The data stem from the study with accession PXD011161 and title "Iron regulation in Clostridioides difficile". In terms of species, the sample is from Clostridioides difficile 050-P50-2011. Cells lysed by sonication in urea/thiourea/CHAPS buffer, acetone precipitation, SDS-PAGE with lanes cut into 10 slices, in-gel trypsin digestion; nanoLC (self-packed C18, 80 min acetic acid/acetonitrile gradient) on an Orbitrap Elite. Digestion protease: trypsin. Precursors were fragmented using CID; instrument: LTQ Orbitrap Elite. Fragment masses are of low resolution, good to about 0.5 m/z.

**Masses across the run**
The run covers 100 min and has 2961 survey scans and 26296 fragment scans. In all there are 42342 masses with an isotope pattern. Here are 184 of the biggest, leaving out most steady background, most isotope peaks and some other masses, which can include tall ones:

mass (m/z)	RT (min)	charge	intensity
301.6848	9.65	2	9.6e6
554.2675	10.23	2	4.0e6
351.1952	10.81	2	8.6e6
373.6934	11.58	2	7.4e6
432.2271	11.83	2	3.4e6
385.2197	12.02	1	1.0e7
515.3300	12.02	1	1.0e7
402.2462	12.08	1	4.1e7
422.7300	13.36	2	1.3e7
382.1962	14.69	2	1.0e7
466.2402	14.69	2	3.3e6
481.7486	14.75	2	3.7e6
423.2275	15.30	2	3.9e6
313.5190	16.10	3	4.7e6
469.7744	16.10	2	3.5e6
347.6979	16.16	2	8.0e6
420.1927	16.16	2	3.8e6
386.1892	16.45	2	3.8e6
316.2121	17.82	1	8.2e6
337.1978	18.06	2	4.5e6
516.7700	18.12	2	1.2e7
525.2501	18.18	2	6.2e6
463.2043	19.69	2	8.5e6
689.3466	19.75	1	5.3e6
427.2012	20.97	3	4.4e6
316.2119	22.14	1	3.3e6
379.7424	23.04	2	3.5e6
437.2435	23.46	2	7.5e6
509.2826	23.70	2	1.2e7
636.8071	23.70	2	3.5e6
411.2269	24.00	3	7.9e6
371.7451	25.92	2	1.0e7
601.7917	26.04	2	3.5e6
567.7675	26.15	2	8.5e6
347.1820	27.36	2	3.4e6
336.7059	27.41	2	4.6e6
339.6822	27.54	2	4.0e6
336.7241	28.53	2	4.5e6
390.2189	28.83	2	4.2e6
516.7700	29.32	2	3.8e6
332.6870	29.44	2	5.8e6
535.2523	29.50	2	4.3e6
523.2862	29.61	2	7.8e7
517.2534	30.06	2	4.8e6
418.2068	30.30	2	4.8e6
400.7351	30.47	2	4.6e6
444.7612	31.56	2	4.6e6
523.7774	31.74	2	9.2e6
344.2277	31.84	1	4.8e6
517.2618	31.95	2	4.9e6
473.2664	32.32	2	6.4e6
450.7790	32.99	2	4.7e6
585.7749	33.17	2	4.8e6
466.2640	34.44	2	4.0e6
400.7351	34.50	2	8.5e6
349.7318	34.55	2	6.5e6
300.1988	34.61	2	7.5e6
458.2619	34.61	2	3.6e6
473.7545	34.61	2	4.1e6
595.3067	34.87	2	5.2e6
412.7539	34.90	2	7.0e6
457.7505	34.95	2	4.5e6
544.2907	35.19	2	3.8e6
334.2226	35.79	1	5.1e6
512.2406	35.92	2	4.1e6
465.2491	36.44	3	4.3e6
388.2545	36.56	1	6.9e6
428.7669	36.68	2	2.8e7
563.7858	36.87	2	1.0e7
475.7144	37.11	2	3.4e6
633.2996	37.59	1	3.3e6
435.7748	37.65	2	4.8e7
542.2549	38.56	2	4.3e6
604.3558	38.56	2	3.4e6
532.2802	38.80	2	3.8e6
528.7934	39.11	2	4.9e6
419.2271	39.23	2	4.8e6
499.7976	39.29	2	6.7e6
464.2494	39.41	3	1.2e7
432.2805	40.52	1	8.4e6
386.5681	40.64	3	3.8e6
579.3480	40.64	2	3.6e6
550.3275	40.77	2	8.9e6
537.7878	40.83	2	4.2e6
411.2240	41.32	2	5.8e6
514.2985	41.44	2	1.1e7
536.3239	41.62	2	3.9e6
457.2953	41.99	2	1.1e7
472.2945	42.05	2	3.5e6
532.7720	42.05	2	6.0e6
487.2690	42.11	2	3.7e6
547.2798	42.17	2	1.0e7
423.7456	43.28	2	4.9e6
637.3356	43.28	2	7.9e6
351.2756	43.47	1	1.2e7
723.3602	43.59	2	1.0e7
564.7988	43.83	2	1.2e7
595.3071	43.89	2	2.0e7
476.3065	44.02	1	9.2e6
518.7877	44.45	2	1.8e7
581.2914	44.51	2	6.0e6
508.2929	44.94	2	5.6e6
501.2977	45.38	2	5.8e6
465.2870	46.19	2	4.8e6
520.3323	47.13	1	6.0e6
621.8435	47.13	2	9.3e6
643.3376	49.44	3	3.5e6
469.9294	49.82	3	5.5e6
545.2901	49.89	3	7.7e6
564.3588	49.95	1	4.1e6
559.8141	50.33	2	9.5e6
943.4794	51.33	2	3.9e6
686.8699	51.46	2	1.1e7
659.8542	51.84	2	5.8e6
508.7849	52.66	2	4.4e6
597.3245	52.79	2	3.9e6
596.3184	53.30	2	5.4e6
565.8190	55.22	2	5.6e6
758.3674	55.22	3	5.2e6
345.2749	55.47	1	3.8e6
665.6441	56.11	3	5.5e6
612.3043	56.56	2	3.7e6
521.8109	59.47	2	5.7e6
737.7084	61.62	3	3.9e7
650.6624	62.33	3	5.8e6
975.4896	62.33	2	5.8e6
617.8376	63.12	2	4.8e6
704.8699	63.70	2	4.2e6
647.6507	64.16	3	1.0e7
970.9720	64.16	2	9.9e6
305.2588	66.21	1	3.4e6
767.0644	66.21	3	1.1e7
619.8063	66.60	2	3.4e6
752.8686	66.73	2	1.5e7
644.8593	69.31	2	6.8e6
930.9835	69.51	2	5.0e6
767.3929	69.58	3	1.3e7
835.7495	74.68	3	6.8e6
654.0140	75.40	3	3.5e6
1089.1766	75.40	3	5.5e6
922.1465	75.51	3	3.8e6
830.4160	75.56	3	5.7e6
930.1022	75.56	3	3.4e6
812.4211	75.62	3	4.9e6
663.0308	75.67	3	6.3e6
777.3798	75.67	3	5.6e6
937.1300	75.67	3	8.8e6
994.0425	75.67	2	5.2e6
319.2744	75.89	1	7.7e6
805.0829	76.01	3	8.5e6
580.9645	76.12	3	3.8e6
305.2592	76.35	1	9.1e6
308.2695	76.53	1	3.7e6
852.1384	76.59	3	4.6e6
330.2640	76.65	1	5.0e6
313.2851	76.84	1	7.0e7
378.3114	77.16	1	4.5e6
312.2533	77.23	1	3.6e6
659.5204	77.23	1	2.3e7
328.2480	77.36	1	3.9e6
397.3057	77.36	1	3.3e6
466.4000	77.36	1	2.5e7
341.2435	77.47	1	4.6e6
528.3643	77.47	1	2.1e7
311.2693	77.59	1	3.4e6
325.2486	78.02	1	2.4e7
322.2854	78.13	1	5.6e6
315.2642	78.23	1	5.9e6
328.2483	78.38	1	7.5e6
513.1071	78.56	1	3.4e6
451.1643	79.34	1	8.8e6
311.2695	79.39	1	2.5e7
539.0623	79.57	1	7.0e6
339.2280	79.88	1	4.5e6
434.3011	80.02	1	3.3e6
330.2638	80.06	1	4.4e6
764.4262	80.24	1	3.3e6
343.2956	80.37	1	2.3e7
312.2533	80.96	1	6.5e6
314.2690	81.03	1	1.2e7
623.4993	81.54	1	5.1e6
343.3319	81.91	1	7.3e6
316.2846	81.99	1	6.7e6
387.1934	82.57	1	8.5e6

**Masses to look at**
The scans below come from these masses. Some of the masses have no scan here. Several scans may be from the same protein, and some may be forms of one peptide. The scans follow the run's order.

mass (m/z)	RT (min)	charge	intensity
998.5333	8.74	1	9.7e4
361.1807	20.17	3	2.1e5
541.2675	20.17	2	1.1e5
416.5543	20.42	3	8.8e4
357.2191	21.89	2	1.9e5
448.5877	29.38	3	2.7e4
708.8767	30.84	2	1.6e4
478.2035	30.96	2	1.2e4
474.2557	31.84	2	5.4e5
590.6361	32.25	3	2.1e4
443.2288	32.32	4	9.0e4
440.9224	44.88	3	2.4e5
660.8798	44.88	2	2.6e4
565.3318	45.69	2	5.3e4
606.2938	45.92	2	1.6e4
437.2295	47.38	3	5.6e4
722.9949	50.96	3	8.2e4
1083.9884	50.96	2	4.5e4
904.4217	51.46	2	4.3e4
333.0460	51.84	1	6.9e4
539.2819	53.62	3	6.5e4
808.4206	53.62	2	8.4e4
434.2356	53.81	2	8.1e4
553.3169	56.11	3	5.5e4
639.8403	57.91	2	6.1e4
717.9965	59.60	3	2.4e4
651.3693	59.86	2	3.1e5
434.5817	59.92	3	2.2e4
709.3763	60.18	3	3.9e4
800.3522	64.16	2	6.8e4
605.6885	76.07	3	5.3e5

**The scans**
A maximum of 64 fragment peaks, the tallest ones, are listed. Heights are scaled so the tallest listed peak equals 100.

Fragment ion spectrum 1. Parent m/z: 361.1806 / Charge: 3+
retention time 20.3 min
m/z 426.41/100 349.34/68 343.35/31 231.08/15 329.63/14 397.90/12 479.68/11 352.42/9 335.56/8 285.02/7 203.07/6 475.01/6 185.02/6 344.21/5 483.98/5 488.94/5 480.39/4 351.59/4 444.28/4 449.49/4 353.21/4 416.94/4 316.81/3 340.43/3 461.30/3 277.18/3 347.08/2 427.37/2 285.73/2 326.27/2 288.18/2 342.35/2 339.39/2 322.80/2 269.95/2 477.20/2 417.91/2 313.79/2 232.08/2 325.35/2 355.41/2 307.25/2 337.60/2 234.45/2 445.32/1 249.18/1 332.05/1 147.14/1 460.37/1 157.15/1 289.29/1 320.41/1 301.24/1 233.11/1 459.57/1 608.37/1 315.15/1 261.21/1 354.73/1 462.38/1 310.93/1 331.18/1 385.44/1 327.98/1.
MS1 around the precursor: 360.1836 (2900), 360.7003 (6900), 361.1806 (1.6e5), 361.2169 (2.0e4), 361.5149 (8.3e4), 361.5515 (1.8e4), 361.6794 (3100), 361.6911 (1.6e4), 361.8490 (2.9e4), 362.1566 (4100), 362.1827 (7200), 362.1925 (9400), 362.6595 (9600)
Assignments:
- y8²⁺, 426.41
- y6²⁺, 349.34
- b2, 231.08
- y7²⁺, 397.90
- a2, 203.07
- y9²⁺, 483.98
- b3, 288.18
Match: DDGPQTHLAK (prob. 99%)
Source protein: Phospho-N-acetylmuramoyl-pentapeptide-transferase (mraY, Q182Y8)

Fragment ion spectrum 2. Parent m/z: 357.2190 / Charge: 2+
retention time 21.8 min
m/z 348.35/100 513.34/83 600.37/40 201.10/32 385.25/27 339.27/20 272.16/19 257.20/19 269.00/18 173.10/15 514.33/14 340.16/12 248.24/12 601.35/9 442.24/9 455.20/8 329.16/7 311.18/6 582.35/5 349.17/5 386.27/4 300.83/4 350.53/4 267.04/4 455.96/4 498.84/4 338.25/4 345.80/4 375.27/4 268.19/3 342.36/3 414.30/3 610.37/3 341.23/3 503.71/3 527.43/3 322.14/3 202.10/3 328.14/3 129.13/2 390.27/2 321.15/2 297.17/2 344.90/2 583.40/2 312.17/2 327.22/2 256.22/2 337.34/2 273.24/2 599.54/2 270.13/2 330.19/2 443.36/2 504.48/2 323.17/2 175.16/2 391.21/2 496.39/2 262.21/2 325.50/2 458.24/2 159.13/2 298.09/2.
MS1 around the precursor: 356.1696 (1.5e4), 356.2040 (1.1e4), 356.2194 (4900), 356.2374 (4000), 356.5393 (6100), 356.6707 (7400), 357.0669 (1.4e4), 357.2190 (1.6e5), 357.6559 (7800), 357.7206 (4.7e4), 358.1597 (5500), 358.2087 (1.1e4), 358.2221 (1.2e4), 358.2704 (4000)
Assignments:
- parent-H2O²⁺, 348.35
- y3, 385.25
- y2, 272.16
- b5, 442.24
- y4-NH3, 455.20
- b4, 329.16
- b4-H2O, 311.18
- y3 13C, 386.27
- b2, 129.13
- b5 13C, 443.36
Match: AGISLPR (prob. 55%)
Source protein: Bifunctional lysozyme/C40 family peptidase (KRQ00_001835, A0A9P3YP41), if the peptide is right

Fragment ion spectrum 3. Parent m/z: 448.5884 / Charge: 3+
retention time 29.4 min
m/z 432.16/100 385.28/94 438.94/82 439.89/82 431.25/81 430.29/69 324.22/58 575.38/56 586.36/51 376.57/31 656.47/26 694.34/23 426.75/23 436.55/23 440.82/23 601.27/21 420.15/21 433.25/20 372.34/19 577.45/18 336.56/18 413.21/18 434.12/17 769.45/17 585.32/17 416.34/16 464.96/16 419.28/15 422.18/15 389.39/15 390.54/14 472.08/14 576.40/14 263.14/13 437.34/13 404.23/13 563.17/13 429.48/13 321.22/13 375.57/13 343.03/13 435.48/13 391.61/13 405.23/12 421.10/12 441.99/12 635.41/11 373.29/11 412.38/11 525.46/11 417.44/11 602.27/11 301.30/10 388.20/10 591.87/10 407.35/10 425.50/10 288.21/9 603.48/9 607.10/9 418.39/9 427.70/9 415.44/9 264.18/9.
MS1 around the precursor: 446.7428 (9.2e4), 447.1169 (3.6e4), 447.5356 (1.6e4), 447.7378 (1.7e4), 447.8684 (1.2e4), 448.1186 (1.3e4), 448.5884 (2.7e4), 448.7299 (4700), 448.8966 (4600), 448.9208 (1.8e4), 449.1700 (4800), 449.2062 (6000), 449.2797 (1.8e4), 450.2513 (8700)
Assignments:
- y7²⁺, 385.28
- b5, 575.38
- y5, 601.27
- b7²⁺, 372.34
- y7, 769.45
- b11²⁺, 585.32
- y3, 416.34
- b9²⁺, 464.96
- b5 13C, 576.40
- b8²⁺, 429.48
- y5 13C, 602.27
- y2, 288.21
Match: KM[+15.9949]VTVPANAQIR (prob. 95%)
Source protein: Indolepyruvate oxidoreductase subunit IorA (iorA, A0AAX3GY19)

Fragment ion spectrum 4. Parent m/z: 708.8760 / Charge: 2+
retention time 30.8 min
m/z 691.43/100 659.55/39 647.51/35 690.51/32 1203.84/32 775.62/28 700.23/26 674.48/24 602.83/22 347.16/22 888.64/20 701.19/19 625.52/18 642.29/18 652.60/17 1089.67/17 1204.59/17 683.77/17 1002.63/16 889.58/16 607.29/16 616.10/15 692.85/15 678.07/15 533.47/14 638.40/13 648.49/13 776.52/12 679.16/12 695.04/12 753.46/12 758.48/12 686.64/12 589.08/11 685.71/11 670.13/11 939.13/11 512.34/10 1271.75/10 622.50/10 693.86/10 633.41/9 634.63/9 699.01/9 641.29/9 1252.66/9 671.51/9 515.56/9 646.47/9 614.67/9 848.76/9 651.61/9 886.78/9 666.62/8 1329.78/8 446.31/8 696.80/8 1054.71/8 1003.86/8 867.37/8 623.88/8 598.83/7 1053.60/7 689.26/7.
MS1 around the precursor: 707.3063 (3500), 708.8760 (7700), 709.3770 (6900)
Assignments:
- y12²⁺, 659.55
- y6, 647.51
- y11, 1203.84
- y7, 775.62
- parent-H2O²⁺, 700.23
- y8, 888.64
- b6, 642.29
- y10, 1089.67
- y9, 1002.63
- y5, 533.47
- y6 13C, 648.49
- y7 13C, 776.52
- b7-NH3, 753.46
- y7-NH3, 758.48
- b5-NH3, 512.34
- b12-H2O, 1252.66
- y4, 446.31
- b8-NH3, 867.37
- b10-NH3, 1053.60
Match: VNNSNLQNSVTVK (prob. 99%)
Source protein: OmpA family protein (KRQ00_001469, A0A9P3TZI3)

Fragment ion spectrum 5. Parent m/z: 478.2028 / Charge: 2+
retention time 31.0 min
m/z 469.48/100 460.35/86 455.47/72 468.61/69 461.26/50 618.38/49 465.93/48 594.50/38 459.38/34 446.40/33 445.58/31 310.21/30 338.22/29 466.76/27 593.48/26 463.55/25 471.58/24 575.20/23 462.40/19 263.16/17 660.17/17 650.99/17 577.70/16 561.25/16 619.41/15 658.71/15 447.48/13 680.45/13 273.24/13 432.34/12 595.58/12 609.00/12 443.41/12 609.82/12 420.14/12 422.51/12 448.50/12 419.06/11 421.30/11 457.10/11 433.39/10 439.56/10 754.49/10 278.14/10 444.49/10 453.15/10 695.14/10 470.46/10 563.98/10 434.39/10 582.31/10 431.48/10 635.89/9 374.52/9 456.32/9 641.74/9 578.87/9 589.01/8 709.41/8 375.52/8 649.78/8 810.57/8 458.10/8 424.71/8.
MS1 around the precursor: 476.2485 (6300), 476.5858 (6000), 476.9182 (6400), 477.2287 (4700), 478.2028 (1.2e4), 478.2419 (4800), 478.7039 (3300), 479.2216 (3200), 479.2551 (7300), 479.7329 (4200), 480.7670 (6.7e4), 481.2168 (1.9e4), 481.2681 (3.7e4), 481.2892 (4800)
Assignments: none
Match: none found

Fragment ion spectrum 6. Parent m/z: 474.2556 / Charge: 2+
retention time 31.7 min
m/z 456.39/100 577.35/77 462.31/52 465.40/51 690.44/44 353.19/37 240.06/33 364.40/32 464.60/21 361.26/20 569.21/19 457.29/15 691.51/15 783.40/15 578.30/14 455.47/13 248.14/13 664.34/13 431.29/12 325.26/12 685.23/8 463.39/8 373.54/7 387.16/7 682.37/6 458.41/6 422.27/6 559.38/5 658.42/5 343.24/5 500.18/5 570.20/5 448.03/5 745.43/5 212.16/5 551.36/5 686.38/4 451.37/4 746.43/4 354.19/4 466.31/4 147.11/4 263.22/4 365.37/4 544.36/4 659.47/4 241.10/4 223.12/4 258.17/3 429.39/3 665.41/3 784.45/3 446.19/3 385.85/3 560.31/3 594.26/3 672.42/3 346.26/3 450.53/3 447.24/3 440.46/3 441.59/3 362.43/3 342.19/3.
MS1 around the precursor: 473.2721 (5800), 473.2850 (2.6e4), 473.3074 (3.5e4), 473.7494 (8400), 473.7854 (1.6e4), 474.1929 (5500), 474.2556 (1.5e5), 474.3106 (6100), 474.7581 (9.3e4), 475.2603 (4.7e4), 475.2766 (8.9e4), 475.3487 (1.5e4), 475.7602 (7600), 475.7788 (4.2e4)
Assignments:
- y5, 577.35
- y4, 462.31
- parent-H2O²⁺, 465.40
- y6, 690.44
- b3-H2O, 353.19
- b2-H2O, 240.06
- y3, 361.26
- b5-H2O, 569.21
- y6 13C, 691.51
- b7-H2O, 783.40
- y5 13C, 578.30
- y2, 248.14
- y4 13C, 463.39
- b6-H2O, 682.37
- y1, 147.11
- b2, 258.17
- y3 13C, 362.43
Match: EQLDTLTK (prob. 99%)
Source protein: ABC transporter ATP-binding protein (BN1095_330176, A0A069AME6)

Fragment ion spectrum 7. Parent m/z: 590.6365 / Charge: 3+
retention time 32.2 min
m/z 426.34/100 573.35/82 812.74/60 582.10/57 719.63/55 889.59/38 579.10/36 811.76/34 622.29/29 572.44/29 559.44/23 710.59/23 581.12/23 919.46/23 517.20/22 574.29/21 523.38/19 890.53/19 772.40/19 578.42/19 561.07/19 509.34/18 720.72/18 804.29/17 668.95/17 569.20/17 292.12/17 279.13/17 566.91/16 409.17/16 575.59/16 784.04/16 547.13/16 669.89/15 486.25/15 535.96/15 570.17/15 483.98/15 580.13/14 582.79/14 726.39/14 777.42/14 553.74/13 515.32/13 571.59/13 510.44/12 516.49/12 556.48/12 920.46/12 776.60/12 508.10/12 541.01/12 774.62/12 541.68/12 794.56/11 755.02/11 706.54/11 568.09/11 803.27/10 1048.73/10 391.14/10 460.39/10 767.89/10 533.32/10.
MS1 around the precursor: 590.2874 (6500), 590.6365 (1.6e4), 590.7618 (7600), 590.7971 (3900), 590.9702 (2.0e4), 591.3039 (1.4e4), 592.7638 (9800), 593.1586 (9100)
Relative to scan 1, the neutral mass is about 688.37 Da heavier. The peaks in common include scan 1's y8²⁺ and y9²⁺. Moved by the same mass: scan 1's b2 to 919.46 (b8 here).
Assignments:
- y8²⁺, 426.34
- b15²⁺, 812.74
- y13²⁺, 719.63
- y15²⁺, 811.76
- b8, 919.46
- b7, 804.29
- y12²⁺, 668.95
- y5, 569.20
- y9²⁺, 483.98
- b5-H2O, 515.32
- b8 13C, 920.46
- y7, 794.56
- b8²⁺, 460.39
- b5, 533.32
Match: FGQTVRDDGPQTHLAK (prob. 99%)
Source protein: Phospho-N-acetylmuramoyl-pentapeptide-transferase (mraY, Q182Y8)

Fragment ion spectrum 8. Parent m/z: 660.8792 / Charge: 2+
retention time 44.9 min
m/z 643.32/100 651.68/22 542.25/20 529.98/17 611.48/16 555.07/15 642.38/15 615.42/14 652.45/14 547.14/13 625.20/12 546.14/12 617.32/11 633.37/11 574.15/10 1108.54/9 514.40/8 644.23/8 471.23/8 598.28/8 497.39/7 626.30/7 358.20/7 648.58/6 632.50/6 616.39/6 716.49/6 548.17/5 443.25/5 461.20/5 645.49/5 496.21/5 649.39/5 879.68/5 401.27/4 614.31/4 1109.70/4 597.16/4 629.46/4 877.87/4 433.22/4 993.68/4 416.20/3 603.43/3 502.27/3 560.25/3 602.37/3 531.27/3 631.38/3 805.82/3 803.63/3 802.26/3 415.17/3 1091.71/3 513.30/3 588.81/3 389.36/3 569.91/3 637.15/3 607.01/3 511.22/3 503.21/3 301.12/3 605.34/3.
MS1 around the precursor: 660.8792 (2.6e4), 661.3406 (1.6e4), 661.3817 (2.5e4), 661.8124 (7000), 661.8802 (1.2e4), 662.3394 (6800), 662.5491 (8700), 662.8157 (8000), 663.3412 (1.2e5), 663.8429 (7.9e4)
Assignments:
- parent-H2O²⁺, 651.68
- y10²⁺, 611.48
- y9²⁺, 555.07
- y5, 615.42
- y9, 1108.54
- y5 13C, 616.39
- y6, 716.49
- y9 13C, 1109.70
- y8, 993.68
- y4, 502.27
- y3, 389.36
- b5, 605.34
Match: VLDNYTLLNKK (prob. 99%)
Source protein: ABC transporter ATP-binding protein (BN1095_330176, A0A069AME6)

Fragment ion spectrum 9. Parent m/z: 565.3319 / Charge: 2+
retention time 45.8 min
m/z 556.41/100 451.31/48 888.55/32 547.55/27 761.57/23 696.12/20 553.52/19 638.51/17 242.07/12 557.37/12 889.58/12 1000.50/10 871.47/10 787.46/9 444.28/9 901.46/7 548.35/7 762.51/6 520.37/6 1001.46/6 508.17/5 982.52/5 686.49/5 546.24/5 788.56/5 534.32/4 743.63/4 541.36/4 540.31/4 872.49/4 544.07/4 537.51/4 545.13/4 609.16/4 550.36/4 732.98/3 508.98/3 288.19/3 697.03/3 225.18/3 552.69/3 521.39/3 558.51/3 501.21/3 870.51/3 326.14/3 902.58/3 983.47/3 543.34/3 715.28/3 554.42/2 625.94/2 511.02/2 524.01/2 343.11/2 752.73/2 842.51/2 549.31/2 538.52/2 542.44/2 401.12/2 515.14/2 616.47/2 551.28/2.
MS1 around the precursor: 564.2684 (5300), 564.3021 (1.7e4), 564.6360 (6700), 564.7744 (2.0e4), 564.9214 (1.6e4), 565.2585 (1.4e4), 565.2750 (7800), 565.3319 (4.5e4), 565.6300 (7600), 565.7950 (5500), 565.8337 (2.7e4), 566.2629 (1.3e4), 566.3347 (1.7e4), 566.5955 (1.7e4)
Assignments:
- parent-H2O²⁺, 556.41
- y8, 888.55
- b2, 242.07
- y5, 557.37
- y8 13C, 889.58
- y8-NH3, 871.47
- y7, 787.46
- b4 or y4, 444.28
- y7 13C, 788.56
- y5-NH3, 540.31
- y8-NH3 13C, 872.49
- y2, 288.19
- b2-NH3, 225.18
- y5 13C, 558.51
- y8-H2O, 870.51
- b3-NH3, 326.14
- b3, 343.11
- b8, 842.51
Match: LQTTELGVIR (prob. 99%)
Source protein: Protein of uncharacterized function (DUF3781) (NCTC13307_04177, A0A381KK94)

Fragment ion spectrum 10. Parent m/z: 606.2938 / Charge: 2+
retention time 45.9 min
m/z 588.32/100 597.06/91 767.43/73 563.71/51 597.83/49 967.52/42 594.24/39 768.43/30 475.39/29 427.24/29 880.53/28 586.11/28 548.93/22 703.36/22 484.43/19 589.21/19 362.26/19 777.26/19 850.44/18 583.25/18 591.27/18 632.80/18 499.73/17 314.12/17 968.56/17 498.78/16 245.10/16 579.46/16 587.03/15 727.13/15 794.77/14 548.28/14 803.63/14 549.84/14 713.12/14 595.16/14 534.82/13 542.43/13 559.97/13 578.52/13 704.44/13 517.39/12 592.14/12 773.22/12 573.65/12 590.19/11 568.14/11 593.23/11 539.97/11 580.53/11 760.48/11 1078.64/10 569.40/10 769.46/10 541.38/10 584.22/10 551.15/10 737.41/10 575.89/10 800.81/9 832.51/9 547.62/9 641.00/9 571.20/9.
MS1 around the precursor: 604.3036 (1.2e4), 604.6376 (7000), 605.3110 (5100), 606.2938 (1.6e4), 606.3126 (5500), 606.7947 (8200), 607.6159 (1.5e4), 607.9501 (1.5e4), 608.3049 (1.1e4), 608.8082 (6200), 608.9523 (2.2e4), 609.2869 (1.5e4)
Assignments:
- parent-H2O²⁺, 597.06
- y6, 767.43
- y8, 967.52
- y6 13C, 768.43
- y4, 475.39
- b4-H2O, 427.24
- y7, 880.53
- y9²⁺, 548.93
- y8²⁺, 484.43
- y3, 362.26
- b7, 850.44
- b3-H2O, 314.12
- y8 13C, 968.56
- b2, 245.10
- b6, 737.41
- b7-H2O, 832.51
Match: DESLYELNTK (prob. 99%)
Source protein: ABC transporter ATP-binding protein (BN1095_330176, A0A069AME6)

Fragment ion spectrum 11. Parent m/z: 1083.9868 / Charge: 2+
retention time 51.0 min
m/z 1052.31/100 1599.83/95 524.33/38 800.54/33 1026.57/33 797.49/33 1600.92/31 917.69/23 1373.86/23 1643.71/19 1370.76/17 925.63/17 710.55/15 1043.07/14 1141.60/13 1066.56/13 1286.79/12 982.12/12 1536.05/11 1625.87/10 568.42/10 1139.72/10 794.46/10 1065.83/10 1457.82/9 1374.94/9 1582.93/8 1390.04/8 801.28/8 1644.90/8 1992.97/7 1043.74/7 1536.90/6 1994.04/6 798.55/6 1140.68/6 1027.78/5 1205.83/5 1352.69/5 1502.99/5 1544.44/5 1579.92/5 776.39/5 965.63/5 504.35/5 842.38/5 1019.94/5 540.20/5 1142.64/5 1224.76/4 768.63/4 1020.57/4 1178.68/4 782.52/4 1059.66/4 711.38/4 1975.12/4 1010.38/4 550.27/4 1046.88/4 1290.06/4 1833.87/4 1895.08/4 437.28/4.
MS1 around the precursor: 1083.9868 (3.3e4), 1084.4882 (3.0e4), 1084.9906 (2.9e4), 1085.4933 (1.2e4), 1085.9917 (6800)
Assignments:
- y14, 1599.83
- y4, 524.33
- y14²⁺, 800.54
- y9, 1026.57
- y7, 797.49
- y14 13C, 1600.92
- y16²⁺, 917.69
- y12, 1373.86
- b15, 1643.71
- b12, 1370.76
- y8, 925.63
- y6, 710.55
- b10, 1141.60
- y11, 1286.79
- y17²⁺, 982.12
- b15-H2O, 1625.87
- b5, 568.42
- y10, 1139.72
- b7, 794.46
- b13, 1457.82
- y12 13C, 1374.94
- y14-NH3, 1582.93
- b15 13C, 1644.90
- b18, 1992.97
- b18 13C, 1994.04
- y7 13C, 798.55
- y10 13C, 1140.68
- b12-H2O, 1352.69
- y13, 1502.99
- b7-H2O, 776.39
- b10 13C, 1142.64
- b11-H2O, 1224.76
- y6 13C, 711.38
- b18-H2O, 1975.12
- b9-H2O, 1010.38
- b5-H2O, 550.27
- y16, 1833.87
- y3, 437.28
Match: GFESM[+15.9949]PESM[+15.9949]ITQSSVSYVR (prob. 99%)
Source protein: ABC transporter ATP-binding protein (BN1095_330176, A0A069AME6)

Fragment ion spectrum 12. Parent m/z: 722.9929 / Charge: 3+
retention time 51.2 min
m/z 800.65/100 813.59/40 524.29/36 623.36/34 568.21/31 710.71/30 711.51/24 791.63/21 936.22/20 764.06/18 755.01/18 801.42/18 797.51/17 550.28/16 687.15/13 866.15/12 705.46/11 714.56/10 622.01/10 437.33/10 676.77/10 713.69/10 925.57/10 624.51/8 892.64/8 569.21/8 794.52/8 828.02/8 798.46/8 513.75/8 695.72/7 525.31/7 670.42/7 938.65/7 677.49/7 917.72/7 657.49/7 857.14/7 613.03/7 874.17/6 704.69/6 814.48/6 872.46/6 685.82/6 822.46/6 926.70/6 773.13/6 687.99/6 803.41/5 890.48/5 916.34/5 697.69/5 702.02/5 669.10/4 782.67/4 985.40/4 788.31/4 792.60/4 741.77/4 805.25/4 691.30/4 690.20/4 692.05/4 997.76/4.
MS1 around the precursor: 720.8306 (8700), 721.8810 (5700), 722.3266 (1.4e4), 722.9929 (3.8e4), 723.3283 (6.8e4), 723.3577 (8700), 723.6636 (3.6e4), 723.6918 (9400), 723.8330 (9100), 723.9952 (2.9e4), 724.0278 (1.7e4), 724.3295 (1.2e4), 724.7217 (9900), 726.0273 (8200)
The same neutral mass as scan 11, in a different charge state and at about the same time. Shared peaks include scan 11's b5, b7, y3, y4, y6, y7, y8 and y14²⁺.
Assignments:
- y14²⁺, 800.65
- b15-H2O²⁺, 813.59
- y4, 524.29
- y5, 623.36
- b5, 568.21
- y6, 710.71
- y14-H2O²⁺, 791.63
- b14-H2O²⁺, 764.06
- y7, 797.51
- b5-H2O, 550.28
- b16²⁺, 866.15
- b11²⁺, 622.01
- y3, 437.33
- y8, 925.57
- y5 13C, 624.51
- b5 13C, 569.21
- b7, 794.52
- y7 13C, 798.46
- y4 13C, 525.31
- y15²⁺, 874.17
- y8 13C, 926.70
Match: GFESM[+15.9949]PESM[+15.9949]ITQSSVSYVR (prob. 99%)
Source protein: ABC transporter ATP-binding protein (BN1095_330176, A0A069AME6)

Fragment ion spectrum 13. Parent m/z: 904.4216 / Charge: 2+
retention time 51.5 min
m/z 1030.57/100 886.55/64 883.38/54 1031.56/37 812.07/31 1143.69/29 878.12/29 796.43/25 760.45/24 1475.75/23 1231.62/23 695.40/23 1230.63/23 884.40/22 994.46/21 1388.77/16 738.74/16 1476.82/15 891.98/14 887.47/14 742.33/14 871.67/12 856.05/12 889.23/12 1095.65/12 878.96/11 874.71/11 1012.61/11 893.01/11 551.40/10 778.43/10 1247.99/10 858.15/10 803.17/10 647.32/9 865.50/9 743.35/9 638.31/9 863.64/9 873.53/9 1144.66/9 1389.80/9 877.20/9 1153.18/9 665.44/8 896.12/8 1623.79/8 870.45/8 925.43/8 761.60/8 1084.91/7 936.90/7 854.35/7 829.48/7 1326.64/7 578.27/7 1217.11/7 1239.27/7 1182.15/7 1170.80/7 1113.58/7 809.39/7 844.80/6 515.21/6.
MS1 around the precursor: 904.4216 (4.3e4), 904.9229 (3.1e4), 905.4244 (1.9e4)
Assignments:
- y10, 1030.57
- y9, 883.38
- y10 13C, 1031.56
- y16²⁺, 812.07
- y11, 1143.69
- y8, 796.43
- b8-H2O, 760.45
- y15, 1475.75
- y7, 695.40
- y12, 1230.63
- y9 13C, 884.40
- b10-H2O, 994.46
- y14, 1388.77
- y15 13C, 1476.82
- b11-H2O, 1095.65
- b10, 1012.61
- y5, 551.40
- b8, 778.43
- b7-H2O, 647.32
- y9-H2O, 865.50
- y6, 638.31
- y11 13C, 1144.66
- y14 13C, 1389.80
- b7, 665.44
- b9, 925.43
- b8-H2O 13C, 761.60
- b14-H2O, 1326.64
- b6, 578.27
- b12, 1170.80
- b11, 1113.58
Match: GQFSGTSIFSTGSSTSEK (prob. 99%)
Source protein: OmpA family protein (KRQ00_001469, A0A9P3TZI3)

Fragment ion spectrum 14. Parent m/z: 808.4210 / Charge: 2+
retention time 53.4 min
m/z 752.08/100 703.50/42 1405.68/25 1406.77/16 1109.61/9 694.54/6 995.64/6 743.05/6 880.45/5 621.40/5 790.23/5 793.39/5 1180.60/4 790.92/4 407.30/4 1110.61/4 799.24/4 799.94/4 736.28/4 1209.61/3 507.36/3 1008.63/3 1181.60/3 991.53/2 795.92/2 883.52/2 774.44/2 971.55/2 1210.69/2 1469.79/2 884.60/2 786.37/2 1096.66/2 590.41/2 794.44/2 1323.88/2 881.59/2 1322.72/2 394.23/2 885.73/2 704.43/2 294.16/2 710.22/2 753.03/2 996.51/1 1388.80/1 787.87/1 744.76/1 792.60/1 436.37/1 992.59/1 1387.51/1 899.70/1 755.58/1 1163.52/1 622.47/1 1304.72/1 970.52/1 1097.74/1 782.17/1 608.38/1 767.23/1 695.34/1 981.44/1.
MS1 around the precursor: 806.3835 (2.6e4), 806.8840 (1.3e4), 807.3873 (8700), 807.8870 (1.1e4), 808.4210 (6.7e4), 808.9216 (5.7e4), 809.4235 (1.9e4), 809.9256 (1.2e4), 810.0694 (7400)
Assignments:
- y14²⁺, 752.08
- y13²⁺, 703.50
- y13, 1405.68
- y13 13C, 1406.77
- y10, 1109.61
- y13-H2O²⁺, 694.54
- b10, 995.64
- y14-H2O²⁺, 743.05
- y5, 621.40
- y7, 793.39
- y11, 1180.60
- y3, 407.30
- y10 13C, 1110.61
- b12, 1209.61
- b5, 507.36
- y9, 1008.63
- y9-NH3, 991.53
- b12 13C, 1210.69
- b14, 1469.79
- y7 13C, 794.44
- b13 13C, 1323.88
- b13, 1322.72
- y2, 294.16
- b10 13C, 996.51
- y9-NH3 13C, 992.59
- y5 13C, 622.47
Match: LPPQATQSGDVDIFK (prob. 99%)
Source protein: ABC transporter ATP-binding protein (BN1095_330176, A0A069AME6)

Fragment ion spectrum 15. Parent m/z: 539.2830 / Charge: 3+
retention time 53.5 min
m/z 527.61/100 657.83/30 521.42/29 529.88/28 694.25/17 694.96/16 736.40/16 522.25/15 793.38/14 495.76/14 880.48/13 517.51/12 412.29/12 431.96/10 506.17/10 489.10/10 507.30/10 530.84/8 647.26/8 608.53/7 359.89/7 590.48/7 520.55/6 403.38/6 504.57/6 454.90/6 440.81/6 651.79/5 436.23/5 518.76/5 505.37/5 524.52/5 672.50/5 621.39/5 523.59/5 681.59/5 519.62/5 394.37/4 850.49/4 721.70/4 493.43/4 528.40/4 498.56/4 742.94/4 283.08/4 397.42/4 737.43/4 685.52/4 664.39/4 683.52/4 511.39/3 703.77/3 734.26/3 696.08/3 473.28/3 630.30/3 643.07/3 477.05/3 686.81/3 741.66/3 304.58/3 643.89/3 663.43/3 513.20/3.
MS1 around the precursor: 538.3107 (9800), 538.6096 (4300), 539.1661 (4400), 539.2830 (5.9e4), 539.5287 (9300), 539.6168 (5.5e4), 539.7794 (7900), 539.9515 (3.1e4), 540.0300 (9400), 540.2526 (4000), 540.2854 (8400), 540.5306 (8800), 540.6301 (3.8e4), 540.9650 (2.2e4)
Assignments:
- y6 or b7, 736.40
- y7, 793.38
- y9-H2O²⁺, 495.76
- y8 or b9, 880.48
- b8²⁺, 412.29
- b9-H2O²⁺ or y8-H2O²⁺, 431.96
- b4, 436.23
- y5, 621.39
Match: LPPQATQSGDVDIFK (prob. 99%)
Source protein: ABC transporter ATP-binding protein (BN1095_330176, A0A069AME6)

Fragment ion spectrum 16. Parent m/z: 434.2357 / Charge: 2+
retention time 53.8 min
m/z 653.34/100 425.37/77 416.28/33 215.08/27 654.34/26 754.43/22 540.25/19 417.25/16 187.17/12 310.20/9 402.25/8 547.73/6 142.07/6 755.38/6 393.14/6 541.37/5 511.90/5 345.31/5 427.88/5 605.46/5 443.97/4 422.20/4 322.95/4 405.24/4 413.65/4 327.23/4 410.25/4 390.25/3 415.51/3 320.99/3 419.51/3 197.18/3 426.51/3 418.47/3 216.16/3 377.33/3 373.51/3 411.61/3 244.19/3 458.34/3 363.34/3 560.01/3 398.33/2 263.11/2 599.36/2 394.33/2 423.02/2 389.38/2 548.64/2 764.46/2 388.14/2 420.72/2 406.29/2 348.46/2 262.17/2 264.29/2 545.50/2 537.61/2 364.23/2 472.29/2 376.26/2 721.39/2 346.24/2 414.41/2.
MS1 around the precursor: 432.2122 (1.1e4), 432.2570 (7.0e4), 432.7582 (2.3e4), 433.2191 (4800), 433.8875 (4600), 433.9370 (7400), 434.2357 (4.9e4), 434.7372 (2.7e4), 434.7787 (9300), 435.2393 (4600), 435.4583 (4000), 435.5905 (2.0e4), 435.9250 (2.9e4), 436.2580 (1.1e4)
Assignments:
- y5, 653.34
- parent-H2O²⁺, 425.37
- b2, 215.08
- y5 13C, 654.34
- y6, 754.43
- y4, 540.25
- a2, 187.17
- b3-H2O, 310.20
- y6 13C, 755.38
- y3, 393.14
- y4 13C, 541.37
- b2-H2O, 197.18
- y2, 262.17
- b6, 721.39
Match: ITLFMDK (prob. 99%)
Source protein: ABC transporter ATP-binding protein (BN1095_330176, A0A069AME6)

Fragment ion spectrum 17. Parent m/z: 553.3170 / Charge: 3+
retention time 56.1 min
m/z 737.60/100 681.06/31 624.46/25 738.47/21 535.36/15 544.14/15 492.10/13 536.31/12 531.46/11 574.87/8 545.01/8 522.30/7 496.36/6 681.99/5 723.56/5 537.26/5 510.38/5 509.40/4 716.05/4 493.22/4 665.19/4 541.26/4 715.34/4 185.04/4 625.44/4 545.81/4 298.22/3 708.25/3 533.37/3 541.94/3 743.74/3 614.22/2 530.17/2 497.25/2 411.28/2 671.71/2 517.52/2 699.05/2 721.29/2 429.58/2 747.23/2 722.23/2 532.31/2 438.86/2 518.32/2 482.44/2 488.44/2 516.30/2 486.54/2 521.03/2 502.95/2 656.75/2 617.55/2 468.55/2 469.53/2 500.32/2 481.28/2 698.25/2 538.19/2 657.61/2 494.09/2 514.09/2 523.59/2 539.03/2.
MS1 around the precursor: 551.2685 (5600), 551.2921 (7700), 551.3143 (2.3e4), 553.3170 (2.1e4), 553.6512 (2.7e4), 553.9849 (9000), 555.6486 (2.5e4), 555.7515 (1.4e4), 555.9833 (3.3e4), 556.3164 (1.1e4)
Assignments:
- y14²⁺, 737.60
- y13²⁺, 681.06
- y12²⁺, 624.46
- y14³⁺, 492.10
- y10²⁺, 531.46
- y11²⁺, 574.87
- b5, 510.38
- b2, 185.04
- b3, 298.22
- b4, 411.28
Match: AILIVSGLEGDSKEVK (prob. 90%)
Source protein: ABC transporter ATP-binding protein (BN1095_330176, A0A069AME6)

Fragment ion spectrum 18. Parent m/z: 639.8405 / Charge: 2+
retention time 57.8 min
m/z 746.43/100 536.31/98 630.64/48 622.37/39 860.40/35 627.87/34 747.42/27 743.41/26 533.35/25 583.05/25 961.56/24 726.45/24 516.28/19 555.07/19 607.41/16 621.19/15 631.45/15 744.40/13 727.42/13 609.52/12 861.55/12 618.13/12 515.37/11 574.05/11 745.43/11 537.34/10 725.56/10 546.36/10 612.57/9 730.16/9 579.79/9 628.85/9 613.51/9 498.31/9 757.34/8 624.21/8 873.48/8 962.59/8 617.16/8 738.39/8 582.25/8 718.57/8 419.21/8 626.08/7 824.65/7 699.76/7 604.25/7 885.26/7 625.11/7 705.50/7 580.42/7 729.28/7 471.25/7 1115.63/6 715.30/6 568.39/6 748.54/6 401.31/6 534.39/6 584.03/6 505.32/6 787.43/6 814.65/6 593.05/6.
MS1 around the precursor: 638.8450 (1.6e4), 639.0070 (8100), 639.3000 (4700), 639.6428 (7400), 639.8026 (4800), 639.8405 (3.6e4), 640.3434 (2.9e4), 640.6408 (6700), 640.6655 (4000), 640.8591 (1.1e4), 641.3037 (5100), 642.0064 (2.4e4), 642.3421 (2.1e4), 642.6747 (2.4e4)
Assignments:
- y6, 746.43
- y4, 536.31
- parent-H2O²⁺, 630.64
- y7, 860.40
- y6 13C, 747.42
- b7, 743.41
- b5, 533.35
- y8, 961.56
- b7-NH3, 726.45
- b5-NH3, 516.28
- y9²⁺, 555.07
- b7 13C, 744.40
- b7-NH3 13C, 727.42
- y7 13C, 861.55
- b5-H2O, 515.37
- y4 13C, 537.34
- y8 13C, 962.59
- b4, 419.21
- b10-NH3, 1115.63
- b4-H2O, 401.31
- b5 13C, 534.39
- a5, 505.32
Match: LGFTNPLPYEK (prob. 99%)
Source protein: Indolepyruvate oxidoreductase subunit IorA (iorA, A0AAX3GY19)

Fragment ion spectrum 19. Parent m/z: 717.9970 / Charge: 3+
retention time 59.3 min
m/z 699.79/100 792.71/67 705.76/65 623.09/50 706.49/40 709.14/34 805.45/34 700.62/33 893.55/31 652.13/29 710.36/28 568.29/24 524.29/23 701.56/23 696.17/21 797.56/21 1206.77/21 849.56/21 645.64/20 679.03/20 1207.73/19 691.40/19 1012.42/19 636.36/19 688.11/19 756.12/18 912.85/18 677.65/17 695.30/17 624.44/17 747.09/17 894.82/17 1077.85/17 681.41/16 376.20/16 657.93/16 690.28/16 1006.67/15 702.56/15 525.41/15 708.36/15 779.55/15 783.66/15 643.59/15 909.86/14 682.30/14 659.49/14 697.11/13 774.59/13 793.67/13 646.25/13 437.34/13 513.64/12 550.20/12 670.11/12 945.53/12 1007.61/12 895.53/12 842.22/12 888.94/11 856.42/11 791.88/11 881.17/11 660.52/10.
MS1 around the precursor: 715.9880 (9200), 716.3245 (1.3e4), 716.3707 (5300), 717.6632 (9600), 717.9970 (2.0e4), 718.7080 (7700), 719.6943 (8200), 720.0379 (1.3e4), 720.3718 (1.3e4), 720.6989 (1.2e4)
Assignments:
- y14²⁺, 792.71
- b15-H2O²⁺, 805.45
- y6, 710.36
- b5, 568.29
- y4, 524.29
- y7, 797.56
- b9, 1012.42
- y3, 437.34
- b5-H2O, 550.20
Match: GFESM[+15.9949]PESMITQSSVSYVR picked at isotope +1 (prob. 99%)
Source protein: ABC transporter ATP-binding protein (BN1095_330176, A0A069AME6)

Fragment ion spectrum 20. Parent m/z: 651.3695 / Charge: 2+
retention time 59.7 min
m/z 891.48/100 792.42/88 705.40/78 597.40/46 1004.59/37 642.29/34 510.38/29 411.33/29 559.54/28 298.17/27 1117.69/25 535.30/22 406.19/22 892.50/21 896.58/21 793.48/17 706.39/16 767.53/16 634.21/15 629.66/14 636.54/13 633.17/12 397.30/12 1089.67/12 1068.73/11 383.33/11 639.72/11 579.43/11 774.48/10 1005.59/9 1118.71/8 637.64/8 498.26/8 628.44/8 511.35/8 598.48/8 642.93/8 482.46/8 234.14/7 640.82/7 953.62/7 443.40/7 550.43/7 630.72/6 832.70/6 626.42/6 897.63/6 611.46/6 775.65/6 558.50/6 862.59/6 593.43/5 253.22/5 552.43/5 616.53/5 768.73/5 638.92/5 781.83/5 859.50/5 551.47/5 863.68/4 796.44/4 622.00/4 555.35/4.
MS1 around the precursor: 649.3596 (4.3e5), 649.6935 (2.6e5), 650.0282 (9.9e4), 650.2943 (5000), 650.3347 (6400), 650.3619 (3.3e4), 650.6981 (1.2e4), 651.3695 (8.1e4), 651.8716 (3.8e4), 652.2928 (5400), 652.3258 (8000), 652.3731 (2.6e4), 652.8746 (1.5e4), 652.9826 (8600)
Compared with scan 17, the neutral mass is about 356.20 Da lighter. Recurring here: that scan's b3, b4 and b5. Shifted by that mass, divided by the ion's charge: that scan's y14²⁺ to 559.54 (y11²⁺ here).
Assignments:
- y9, 891.48
- y8, 792.42
- y7, 705.40
- b6, 597.40
- y10, 1004.59
- parent-H2O²⁺, 642.29
- b5, 510.38
- b4, 411.33
- y11²⁺, 559.54
- b3, 298.17
- y11, 1117.69
- y5, 535.30
- y4, 406.19
- y9 13C, 892.50
- b9, 896.58
- y8 13C, 793.48
- y7 13C, 706.39
- b8, 767.53
- b11, 1068.73
- a4, 383.33
- b6-H2O, 579.43
- y8-H2O, 774.48
- y10 13C, 1005.59
- y11 13C, 1118.71
- b5 13C, 511.35
- b6 13C, 598.48
- a5, 482.46
- y2, 234.14
- b10, 953.62
- a7, 626.42
- b9 13C, 897.63
- y8-H2O 13C, 775.65
- b8 13C, 768.73
Match: AILIVSGLEGDSK (prob. 99%)
Source protein: ABC transporter ATP-binding protein (BN1095_330176, A0A069AME6)

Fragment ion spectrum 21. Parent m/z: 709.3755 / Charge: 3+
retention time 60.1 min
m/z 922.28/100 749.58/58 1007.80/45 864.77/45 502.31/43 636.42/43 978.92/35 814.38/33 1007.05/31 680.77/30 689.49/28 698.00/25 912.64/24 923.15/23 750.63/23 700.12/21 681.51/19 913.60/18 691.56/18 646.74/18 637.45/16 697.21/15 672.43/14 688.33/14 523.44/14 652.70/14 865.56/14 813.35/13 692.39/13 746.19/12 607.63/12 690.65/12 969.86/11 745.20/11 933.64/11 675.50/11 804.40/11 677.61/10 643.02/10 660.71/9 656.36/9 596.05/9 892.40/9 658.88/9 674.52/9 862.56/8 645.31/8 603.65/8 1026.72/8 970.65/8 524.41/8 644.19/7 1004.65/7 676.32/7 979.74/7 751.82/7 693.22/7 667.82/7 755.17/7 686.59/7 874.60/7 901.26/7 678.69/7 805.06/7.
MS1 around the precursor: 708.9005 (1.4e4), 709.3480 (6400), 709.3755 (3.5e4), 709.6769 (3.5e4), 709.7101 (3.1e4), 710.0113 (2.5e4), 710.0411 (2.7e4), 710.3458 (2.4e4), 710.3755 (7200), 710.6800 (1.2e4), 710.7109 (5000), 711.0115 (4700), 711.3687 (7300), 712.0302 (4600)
Assignments:
- y16²⁺, 922.28
- y7, 749.58
- y15²⁺, 864.77
- y6, 636.42
- y17²⁺, 978.92
- y14²⁺, 814.38
- y18²⁺, 1007.05
- b12²⁺, 689.49
- y8, 912.64
- y7 13C, 750.63
- y8 13C, 913.60
- y6 13C, 637.45
- y5, 523.44
- b13²⁺, 746.19
- y9, 1026.72
- y14-H2O²⁺, 805.06
Match: IGIDTEKTQNNYILFTGAK (prob. 99%)
Source protein: ABC transporter ATP-binding protein (BN1095_330176, A0A069AME6)

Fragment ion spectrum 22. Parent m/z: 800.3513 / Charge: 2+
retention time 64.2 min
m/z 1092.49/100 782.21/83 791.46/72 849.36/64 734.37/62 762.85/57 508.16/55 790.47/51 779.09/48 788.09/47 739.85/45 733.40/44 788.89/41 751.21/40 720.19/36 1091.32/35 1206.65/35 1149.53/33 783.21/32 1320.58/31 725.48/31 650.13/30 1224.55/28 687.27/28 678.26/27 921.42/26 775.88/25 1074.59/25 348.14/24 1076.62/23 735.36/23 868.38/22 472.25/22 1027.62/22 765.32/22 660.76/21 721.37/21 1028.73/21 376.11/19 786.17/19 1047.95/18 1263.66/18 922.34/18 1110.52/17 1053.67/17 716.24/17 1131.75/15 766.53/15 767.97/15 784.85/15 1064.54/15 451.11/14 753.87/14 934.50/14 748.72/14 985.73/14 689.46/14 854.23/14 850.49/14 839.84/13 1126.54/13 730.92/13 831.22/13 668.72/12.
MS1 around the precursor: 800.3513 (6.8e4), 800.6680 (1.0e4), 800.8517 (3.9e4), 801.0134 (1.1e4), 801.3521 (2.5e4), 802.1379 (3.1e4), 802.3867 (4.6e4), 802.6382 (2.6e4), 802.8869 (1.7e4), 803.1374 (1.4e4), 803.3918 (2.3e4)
Assignments: none
Match: unidentified

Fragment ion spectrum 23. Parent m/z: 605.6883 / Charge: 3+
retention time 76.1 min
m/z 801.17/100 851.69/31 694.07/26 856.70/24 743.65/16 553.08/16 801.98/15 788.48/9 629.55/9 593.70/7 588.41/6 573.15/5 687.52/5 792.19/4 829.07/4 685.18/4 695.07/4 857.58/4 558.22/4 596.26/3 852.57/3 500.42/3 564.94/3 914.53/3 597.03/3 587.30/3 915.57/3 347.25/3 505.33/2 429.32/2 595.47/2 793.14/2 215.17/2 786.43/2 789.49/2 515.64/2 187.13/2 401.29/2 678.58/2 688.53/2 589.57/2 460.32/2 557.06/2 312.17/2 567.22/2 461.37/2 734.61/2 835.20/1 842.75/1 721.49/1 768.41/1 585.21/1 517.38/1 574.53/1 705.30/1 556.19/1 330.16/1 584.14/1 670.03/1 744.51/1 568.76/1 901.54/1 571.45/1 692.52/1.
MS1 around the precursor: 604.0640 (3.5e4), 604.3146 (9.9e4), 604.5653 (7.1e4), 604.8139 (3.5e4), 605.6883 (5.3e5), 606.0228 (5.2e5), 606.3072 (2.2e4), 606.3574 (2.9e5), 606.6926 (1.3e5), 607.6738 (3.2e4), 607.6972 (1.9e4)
Assignments:
- y7, 801.17
- y7 13C, 801.98
- y8, 914.53
- y5, 587.30
- y7²⁺, 401.29
Match: MNKRQENLLTTLLLK (prob. 70%)
Source protein: Probable licABCH operon regulator (licR_13, A0A9X8WS10), if the peptide is right

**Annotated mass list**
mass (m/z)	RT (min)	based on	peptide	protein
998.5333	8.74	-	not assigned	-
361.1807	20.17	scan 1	DDGPQTHLAK	mraY
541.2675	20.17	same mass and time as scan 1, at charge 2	DDGPQTHLAK	mraY
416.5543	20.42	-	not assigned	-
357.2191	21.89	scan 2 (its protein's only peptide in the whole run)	AGISLPR (uncertain)	Bifunctional lysozyme/C40 family peptidase (A0A9P3YP41), if the peptide is right (rests on one peptide)
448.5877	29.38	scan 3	KM[+15.9949]VTVPANAQIR	iorA
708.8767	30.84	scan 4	VNNSNLQNSVTVK	OmpA family protein (A0A9P3TZI3)
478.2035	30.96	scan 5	not assigned	-
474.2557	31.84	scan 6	EQLDTLTK	ABC transporter ATP-binding protein (A0A069AME6)
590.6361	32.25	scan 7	FGQTVRDDGPQTHLAK	mraY
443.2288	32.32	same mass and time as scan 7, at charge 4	FGQTVRDDGPQTHLAK	mraY
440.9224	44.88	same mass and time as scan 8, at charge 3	VLDNYTLLNKK	ABC transporter ATP-binding protein (A0A069AME6)
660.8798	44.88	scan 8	VLDNYTLLNKK	ABC transporter ATP-binding protein (A0A069AME6)
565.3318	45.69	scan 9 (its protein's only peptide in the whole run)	LQTTELGVIR	Protein of uncharacterized function (DUF3781) (A0A381KK94) (rests on one peptide)
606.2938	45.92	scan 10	DESLYELNTK	ABC transporter ATP-binding protein (A0A069AME6)
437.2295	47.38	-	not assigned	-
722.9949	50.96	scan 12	GFESM[+15.9949]PESM[+15.9949]ITQSSVSYVR	ABC transporter ATP-binding protein (A0A069AME6)
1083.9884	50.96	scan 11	GFESM[+15.9949]PESM[+15.9949]ITQSSVSYVR	ABC transporter ATP-binding protein (A0A069AME6)
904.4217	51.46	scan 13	GQFSGTSIFSTGSSTSEK	OmpA family protein (A0A9P3TZI3)
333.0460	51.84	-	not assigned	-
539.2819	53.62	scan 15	LPPQATQSGDVDIFK	ABC transporter ATP-binding protein (A0A069AME6)
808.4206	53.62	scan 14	LPPQATQSGDVDIFK	ABC transporter ATP-binding protein (A0A069AME6)
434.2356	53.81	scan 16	ITLFMDK	ABC transporter ATP-binding protein (A0A069AME6)
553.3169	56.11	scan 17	AILIVSGLEGDSKEVK	ABC transporter ATP-binding protein (A0A069AME6)
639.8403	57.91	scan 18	LGFTNPLPYEK	iorA
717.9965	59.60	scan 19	GFESM[+15.9949]PESMITQSSVSYVR picked at isotope +1	ABC transporter ATP-binding protein (A0A069AME6)
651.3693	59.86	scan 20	AILIVSGLEGDSK	ABC transporter ATP-binding protein (A0A069AME6)
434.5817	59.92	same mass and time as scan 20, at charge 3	AILIVSGLEGDSK	ABC transporter ATP-binding protein (A0A069AME6)
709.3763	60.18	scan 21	IGIDTEKTQNNYILFTGAK	ABC transporter ATP-binding protein (A0A069AME6)
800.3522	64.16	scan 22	not assigned	-
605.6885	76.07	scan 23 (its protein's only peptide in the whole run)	MNKRQENLLTTLLLK (uncertain)	Probable licABCH operon regulator (A0A9X8WS10), if the peptide is right (rests on one peptide)

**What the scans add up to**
- Scans 1 and 7: 2 peptides of Phospho-N-acetylmuramoyl-pentapeptide-transferase (mraY, Q182Y8). These scans cover residues 35-50 of its 322 residues.
- Scans 3 and 18: 2 peptides of Indolepyruvate oxidoreductase subunit IorA (iorA, A0AAX3GY19). These scans cover residues 189-200 and 255-265 of its 595 residues.
- Scans 4 and 13: 2 peptides of OmpA family protein (KRQ00_001469, A0A9P3TZI3). These scans cover residues 55-72 and 96-108 of its 231 residues.
- Scans 6, 8, 10, 11, 12, 14, 15, 16, 17, 19, 20 and 21: 9 peptides of ABC transporter ATP-binding protein (BN1095_330176, A0A069AME6). These scans cover residues 65-71, 77-87, 101-110, 125-140, 150-164, 172-179, 184-202 and 208-226 of its 748 residues.